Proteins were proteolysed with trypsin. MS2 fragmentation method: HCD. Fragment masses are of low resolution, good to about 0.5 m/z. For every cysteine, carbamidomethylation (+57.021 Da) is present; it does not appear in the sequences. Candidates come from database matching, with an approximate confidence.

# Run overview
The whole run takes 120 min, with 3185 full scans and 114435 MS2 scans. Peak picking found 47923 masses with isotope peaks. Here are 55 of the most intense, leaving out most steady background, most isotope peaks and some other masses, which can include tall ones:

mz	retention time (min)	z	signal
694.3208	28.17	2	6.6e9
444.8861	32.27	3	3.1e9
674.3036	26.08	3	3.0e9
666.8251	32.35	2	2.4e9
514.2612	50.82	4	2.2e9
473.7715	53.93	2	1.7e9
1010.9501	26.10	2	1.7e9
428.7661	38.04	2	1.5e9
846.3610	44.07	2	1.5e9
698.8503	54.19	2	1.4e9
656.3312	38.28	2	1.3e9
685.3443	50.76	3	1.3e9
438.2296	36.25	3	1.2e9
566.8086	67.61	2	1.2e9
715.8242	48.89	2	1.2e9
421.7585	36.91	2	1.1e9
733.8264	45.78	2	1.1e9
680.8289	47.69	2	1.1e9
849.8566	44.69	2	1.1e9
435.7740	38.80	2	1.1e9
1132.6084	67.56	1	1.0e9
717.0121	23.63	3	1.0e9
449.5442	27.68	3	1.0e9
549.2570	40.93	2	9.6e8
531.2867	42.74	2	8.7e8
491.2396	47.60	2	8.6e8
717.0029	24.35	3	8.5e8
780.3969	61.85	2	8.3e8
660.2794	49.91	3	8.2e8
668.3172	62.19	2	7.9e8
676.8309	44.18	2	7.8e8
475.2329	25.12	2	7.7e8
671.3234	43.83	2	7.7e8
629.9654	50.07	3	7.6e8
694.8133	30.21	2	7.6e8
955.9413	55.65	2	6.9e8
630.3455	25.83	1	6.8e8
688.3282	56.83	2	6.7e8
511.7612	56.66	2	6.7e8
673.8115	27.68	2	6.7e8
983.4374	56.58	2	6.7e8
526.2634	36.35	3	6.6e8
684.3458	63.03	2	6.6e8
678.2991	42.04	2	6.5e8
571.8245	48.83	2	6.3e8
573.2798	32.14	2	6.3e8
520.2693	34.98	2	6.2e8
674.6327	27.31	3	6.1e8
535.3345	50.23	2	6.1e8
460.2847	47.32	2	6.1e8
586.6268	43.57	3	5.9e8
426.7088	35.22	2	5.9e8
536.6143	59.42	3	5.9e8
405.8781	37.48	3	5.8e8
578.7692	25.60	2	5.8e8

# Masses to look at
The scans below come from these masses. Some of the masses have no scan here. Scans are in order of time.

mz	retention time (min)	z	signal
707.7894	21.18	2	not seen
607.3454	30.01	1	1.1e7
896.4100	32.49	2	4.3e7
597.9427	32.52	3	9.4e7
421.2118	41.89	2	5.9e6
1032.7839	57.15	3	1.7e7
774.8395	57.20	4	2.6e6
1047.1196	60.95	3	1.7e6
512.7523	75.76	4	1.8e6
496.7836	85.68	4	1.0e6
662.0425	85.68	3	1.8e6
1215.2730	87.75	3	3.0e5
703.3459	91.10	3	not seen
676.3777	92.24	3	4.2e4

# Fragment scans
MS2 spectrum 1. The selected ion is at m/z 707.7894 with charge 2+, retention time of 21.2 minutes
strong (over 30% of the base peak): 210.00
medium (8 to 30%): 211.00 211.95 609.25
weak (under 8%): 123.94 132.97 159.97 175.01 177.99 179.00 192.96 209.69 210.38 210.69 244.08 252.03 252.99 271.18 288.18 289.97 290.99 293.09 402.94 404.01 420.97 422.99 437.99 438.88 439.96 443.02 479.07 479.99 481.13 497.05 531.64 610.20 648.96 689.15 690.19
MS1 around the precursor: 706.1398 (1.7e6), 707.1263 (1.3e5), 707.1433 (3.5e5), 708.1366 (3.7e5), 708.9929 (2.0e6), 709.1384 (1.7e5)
Top candidate: unknown

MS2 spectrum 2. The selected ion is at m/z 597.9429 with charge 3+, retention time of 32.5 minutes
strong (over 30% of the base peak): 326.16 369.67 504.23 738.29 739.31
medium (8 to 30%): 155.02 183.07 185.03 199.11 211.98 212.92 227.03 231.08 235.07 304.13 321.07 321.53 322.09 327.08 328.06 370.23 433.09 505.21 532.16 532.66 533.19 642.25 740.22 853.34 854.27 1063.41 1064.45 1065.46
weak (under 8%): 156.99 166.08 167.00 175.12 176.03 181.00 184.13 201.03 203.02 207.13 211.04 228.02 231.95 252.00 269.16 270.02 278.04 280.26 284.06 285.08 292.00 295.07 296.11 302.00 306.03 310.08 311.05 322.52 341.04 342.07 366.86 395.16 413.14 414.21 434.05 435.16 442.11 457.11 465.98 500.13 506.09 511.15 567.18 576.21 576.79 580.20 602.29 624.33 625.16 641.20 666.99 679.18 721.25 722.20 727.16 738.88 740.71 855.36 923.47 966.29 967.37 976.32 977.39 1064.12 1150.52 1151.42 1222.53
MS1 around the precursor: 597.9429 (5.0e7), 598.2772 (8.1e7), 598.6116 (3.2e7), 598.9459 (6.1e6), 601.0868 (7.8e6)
Top candidate: GGPETEASPLDPHAEER
How sure: almost certain
Interpreted peaks: 738.29 y6, 369.67 y6(2+), 504.23 y4, 321.07 y5(2+), 532.66 y9(2+), 304.13 y2, 853.34 y7, 1063.41 y9, 642.25 b7, 211.98 b3, 433.09 y3, 641.20 y5, 175.12 y1, 1151.42 b12, 721.25 y6-NH3, 442.11 b5, 341.04 b4, 1150.52 y10, 434.05 y3 M+1

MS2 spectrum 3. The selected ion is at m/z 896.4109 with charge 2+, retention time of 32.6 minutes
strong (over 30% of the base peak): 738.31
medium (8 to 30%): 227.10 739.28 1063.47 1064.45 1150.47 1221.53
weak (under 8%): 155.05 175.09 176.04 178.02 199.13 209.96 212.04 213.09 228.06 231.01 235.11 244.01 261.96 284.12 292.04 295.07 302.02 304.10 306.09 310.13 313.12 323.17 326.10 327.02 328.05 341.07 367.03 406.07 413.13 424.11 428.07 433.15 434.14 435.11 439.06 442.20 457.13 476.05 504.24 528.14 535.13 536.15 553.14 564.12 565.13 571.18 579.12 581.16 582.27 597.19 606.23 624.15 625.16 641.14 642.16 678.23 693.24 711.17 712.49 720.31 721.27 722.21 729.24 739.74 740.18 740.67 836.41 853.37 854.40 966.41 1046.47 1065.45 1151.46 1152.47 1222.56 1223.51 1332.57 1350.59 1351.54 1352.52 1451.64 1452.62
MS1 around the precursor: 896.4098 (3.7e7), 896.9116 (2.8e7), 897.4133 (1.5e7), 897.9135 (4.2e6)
Same neutral mass as scan 2, in a different charge state and at about the same time. Shared peaks include scan 2's y1, y2, y3, y4, y6, y7, y9 and y10.
Top candidate: GGPETEASPLDPHAEER
How sure: almost certain
Interpreted peaks: 738.31 y6, 1063.47 y9, 739.28 y6 M+1, 1150.47 y10, 1221.53 y11, 1064.45 y9 M+1, 1350.59 y12, 1222.56 y11 M+1, 1151.46 b12, 853.37 y7, 304.10 y2, 721.27 y6-NH3, 504.24 y4, 1451.64 y13, 553.14 b6-H2O, 175.09 y1, 341.07 b4, 212.04 b3, 433.15 y3, 1332.57 y12-H2O, 729.24 b8, 424.11 b5-H2O, 313.12 a4, 442.20 b5, 1351.54 y12 M+1, 711.17 b8-H2O, 1452.62 y13 M+1, 854.40 y7 M+1, 722.21 y6-NH3 M+1, 1152.47 b12 M+1, 434.14 y3 M+1

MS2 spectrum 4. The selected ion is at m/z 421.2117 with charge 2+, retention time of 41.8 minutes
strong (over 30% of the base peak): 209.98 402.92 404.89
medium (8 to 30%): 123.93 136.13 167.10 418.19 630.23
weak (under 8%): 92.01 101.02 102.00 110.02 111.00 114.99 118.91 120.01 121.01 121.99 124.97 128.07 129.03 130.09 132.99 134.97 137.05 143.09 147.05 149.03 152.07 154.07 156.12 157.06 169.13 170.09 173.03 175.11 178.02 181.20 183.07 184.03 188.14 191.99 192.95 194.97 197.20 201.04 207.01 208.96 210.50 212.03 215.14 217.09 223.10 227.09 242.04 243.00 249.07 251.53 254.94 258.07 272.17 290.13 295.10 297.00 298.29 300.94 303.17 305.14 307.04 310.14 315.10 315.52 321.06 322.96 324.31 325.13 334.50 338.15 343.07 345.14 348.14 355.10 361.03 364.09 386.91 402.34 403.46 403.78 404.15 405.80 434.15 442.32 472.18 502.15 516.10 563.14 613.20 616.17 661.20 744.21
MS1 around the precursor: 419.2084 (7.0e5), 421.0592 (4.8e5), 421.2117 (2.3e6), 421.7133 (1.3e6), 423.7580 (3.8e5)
Top candidate: PNPDDRK
How sure: about even
Interpreted peaks: 630.23 y5, 418.19 y3, 147.05 y1, 129.03 y1-H2O, 303.17 y2, 184.03 a2, 212.03 b2

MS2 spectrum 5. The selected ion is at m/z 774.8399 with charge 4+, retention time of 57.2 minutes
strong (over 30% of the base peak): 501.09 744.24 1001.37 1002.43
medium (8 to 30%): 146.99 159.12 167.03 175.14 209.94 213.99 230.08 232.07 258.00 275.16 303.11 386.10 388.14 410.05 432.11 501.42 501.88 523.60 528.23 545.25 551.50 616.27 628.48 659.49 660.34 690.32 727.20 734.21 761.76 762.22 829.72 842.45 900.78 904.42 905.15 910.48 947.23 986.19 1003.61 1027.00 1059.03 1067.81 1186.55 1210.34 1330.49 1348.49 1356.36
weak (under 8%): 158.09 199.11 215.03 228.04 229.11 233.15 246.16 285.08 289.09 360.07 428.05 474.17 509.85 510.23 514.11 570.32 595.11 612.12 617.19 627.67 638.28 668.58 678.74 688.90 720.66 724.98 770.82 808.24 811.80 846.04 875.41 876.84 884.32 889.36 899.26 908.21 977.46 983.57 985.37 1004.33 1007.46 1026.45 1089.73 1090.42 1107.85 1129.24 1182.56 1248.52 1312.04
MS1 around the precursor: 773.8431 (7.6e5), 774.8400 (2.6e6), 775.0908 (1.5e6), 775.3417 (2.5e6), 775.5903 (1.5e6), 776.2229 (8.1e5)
Top candidate: SSGVGECGDHPCLPSPCLGGAPCQALEAGR
How sure: highly likely
Interpreted peaks: 1001.37 y9, 1002.43 y9 M+1, 501.09 y9(2+), 744.24 y7, 303.11 y3, 1186.55 y12, 904.42 y8, 616.27 y6, 734.21 b8, 232.07 y2 or b3, 175.14 y1, 146.99 a2, 727.20 b14(2+), 213.99 b3-H2O or y2-H2O, 528.23 y5-NH3, 986.19 b10, 761.76 b15-H2O(2+), 545.25 y5, 1356.36 b13, 388.14 b5, 432.11 y4, 899.26 b17(2+), 617.19 y6 M+1, 1007.46 y19(2+), 678.74 b13(2+), 285.08 y3-H2O

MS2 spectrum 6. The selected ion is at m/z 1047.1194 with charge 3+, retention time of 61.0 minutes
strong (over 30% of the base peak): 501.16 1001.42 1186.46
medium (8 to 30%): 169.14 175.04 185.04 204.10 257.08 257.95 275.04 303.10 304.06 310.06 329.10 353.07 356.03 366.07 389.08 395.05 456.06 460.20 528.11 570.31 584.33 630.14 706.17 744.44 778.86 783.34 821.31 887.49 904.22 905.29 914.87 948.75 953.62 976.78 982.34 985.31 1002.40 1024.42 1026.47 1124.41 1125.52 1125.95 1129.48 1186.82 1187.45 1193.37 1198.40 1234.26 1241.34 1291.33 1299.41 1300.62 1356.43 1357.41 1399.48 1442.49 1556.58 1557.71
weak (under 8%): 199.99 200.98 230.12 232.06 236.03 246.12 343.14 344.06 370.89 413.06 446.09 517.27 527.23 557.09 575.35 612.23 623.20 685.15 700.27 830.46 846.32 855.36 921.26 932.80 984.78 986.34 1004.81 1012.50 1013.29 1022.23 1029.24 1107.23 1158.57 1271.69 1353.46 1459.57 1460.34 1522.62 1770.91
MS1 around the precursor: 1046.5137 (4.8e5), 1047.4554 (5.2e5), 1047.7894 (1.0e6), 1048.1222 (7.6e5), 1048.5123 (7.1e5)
Relative to scan 5, this peptide measures about 43.01 Da heavier. Recurring here: scan 5's y1, y3, y7, y9, y9(2+) and y12. Moved by the same mass, divided by the ion's charge: that scan's b10 to 1029.24, b13 to 1399.48, b13(2+) to 700.27, b17(2+) to 921.26.
Top candidate: [Carbamyl]-SSGVGECGDHPCLPSPCLGGAPCQALEAGR
How sure: highly likely
Interpreted peaks: 1001.42 y9, 1186.46 y12, 501.16 y9(2+), 1124.41 y21(2+), 1129.48 y11, 1002.40 y9 M+1, 389.08 b8(2+), 778.86 y15(2+), 303.10 y3, 275.04 b3, 257.08 b3-H2O, 1198.40 b23(2+), 1399.48 b13, 783.34 b15-H2O(2+), 175.04 y1, 744.44 y7, 1556.58 y15, 356.03 b4-H2O, 700.27 b13(2+), 1459.57 y14, 921.26 b17(2+), 527.23 y5-H2O, 199.99 b2-H2O, 413.06 b5-H2O, 1029.24 b10, 232.06 y2

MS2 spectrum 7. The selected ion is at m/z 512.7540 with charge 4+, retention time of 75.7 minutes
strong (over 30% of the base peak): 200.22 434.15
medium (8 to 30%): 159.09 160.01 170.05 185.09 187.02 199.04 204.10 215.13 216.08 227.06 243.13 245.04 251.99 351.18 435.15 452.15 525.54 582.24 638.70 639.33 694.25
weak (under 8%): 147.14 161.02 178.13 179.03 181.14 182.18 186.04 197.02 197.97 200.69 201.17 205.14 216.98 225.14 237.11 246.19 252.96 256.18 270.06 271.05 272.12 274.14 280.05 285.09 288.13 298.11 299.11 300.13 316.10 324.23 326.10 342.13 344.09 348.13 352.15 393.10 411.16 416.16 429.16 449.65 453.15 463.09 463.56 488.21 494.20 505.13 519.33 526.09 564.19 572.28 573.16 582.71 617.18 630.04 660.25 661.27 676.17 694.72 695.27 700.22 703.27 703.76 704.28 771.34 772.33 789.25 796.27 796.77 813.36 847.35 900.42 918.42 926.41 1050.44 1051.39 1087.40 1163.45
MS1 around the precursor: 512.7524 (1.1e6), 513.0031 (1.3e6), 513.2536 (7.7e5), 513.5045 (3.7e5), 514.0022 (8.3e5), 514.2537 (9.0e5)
Top candidate: no confident match

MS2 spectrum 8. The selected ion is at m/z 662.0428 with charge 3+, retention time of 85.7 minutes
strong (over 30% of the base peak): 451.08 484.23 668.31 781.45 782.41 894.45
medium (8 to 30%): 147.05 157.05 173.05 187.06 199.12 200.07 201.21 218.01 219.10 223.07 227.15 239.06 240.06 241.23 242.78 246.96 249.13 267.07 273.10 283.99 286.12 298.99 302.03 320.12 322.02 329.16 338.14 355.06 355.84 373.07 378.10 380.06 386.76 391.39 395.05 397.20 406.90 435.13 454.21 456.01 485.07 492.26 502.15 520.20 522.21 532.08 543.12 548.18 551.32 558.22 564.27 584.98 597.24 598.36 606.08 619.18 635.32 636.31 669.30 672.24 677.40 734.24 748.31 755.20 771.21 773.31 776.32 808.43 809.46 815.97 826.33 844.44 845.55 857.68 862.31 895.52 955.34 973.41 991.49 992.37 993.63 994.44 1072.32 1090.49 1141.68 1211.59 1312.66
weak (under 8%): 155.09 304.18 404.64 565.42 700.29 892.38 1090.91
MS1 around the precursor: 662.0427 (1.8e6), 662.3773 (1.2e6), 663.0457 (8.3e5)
Top candidate: EKDVSLTAFVLIALHEAK
How sure: almost certain
Interpreted peaks: 781.45 y7, 668.31 y6, 894.45 y8, 484.23 y4, 782.41 y7 M+1, 844.44 b8, 597.24 y5, 993.63 y9, 773.31 b7, 895.52 y8 M+1, 991.49 b9, 992.37 b9 M+1, 669.30 y6 M+1, 147.05 y1, 329.16 y3-H2O, 1312.66 y12, 485.07 y4 M+1, 1090.49 b10, 373.07 b3, 672.24 b6, 240.06 b2-H2O, 1211.59 y11, 598.36 y5 M+1, 200.07 y2-H2O, 994.44 y9 M+1, 845.55 b8 M+1, 218.01 y2, 454.21 b4-H2O, 187.06 b3(2+), 242.78 y4(2+), 391.39 y7(2+), 404.64 y11(3+)

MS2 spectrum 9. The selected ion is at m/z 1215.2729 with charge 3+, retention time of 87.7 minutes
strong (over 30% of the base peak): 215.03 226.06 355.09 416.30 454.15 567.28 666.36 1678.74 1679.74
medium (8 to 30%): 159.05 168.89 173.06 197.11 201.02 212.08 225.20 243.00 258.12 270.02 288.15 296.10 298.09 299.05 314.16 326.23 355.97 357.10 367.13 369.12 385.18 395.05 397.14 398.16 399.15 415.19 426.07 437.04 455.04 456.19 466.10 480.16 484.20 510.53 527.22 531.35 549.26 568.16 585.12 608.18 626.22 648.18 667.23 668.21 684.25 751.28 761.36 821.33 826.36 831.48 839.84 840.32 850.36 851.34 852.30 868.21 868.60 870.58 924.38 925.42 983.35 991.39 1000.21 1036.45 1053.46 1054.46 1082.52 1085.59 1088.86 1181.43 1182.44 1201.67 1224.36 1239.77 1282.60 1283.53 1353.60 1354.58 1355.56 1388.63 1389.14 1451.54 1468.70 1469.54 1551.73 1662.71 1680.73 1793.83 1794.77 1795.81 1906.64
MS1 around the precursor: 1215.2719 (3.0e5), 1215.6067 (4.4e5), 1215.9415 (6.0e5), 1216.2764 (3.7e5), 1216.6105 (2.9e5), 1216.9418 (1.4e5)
Top candidate: EIATPQEVPAESVTVWIDPLDATQEYTEDLRK
How sure: almost certain
Interpreted peaks: 1678.74 y14, 215.03 a2, 416.30 y3, 1353.60 y11, 397.14 b4-H2O, 243.00 b2, 1793.83 y15, 1794.77 y15 M+1, 751.28 b7-H2O, 484.20 a5, 1354.58 y11 M+1, 850.36 b8-H2O, 1389.14 y24(2+), 296.10 b3-H2O, 839.84 y14(2+), 159.05 immonium W, 924.38 y7, 1053.46 y8, 1181.43 y9, 415.19 b4, 314.16 b3, 761.36 y6, 1182.44 y9 M+1, 925.42 y7 M+1, 1282.60 y10, 983.35 b18(2+), 1283.53 y10 M+1, 531.35 y4, 1551.73 b15, 1036.45 b10, 527.22 y8(2+), 1468.70 y12

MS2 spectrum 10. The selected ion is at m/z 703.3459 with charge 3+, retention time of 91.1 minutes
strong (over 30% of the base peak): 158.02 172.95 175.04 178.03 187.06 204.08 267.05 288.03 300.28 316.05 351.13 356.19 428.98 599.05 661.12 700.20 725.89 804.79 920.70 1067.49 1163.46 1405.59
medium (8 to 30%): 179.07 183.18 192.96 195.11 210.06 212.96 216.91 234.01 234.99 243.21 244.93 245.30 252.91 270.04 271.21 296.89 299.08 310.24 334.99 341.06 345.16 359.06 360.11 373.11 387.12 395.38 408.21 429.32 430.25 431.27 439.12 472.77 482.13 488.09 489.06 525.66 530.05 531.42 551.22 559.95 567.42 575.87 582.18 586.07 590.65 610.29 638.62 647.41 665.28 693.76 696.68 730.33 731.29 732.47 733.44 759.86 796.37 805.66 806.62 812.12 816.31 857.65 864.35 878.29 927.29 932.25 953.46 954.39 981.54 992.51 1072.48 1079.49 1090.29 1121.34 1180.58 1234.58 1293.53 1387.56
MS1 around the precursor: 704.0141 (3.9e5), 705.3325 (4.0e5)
Top candidate: [Carbamyl]-EDVIWELLNHAQEHFGK
How sure: highly likely
Interpreted peaks: 172.95 b1, 288.03 b2, 351.13 y3, 187.06 y2-NH3, 1067.49 y9, 804.79 y13(2+), 204.08 y2, 953.46 y8, 488.09 y4, 387.12 b3, 647.41 y11(2+), 359.06 a3, 1293.53 y11, 816.31 y7, 590.65 y10(2+), 981.54 b16(2+), 1180.58 y10, 373.11 y6(2+), 482.13 b4-H2O, 270.04 b2-H2O

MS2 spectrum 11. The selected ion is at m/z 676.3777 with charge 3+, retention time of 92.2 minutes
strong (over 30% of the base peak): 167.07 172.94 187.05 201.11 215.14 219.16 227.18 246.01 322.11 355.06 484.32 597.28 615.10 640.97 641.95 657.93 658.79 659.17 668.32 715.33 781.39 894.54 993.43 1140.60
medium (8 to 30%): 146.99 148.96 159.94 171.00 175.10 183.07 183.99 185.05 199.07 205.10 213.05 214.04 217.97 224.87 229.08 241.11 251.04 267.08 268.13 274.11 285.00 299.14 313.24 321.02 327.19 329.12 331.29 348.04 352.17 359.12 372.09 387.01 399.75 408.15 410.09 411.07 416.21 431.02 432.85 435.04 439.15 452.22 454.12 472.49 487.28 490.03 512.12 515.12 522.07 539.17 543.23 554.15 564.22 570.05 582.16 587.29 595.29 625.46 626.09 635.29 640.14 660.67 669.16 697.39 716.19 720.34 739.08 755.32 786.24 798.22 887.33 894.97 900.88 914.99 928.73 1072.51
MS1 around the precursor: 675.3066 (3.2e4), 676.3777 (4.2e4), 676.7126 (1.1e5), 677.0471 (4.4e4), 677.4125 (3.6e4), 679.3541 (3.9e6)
Top candidate: [Carbamyl]-EKDVSLTAFVLIALHEAK
How sure: less likely
Interpreted peaks: 894.54 y8, 668.32 y6, 715.33 b6, 781.39 y7, 484.32 y4, 993.43 y9, 597.28 y5, 172.94 b1, 201.11 y2-NH3, 1140.60 y10, 146.99 y1, 716.19 b6 M+1, 416.21 b3, 329.12 y3-H2O, 217.97 y2, 669.16 y6 M+1, 515.12 b4, 887.33 b8

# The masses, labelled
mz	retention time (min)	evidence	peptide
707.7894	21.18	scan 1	unassigned
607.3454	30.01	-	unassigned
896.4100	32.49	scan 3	GGPETEASPLDPHAEER
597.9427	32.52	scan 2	GGPETEASPLDPHAEER
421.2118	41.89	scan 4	PNPDDRK (only a guess)
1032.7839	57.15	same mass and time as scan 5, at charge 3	SSGVGECGDHPCLPSPCLGGAPCQALEAGR
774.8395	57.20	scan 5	SSGVGECGDHPCLPSPCLGGAPCQALEAGR
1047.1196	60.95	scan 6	[Carbamyl]-SSGVGECGDHPCLPSPCLGGAPCQALEAGR
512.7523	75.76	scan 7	unassigned
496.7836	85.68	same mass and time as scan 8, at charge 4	EKDVSLTAFVLIALHEAK
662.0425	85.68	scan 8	EKDVSLTAFVLIALHEAK
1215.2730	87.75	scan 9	EIATPQEVPAESVTVWIDPLDATQEYTEDLRK
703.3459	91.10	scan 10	[Carbamyl]-EDVIWELLNHAQEHFGK
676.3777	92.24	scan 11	[Carbamyl]-EKDVSLTAFVLIALHEAK (only a guess)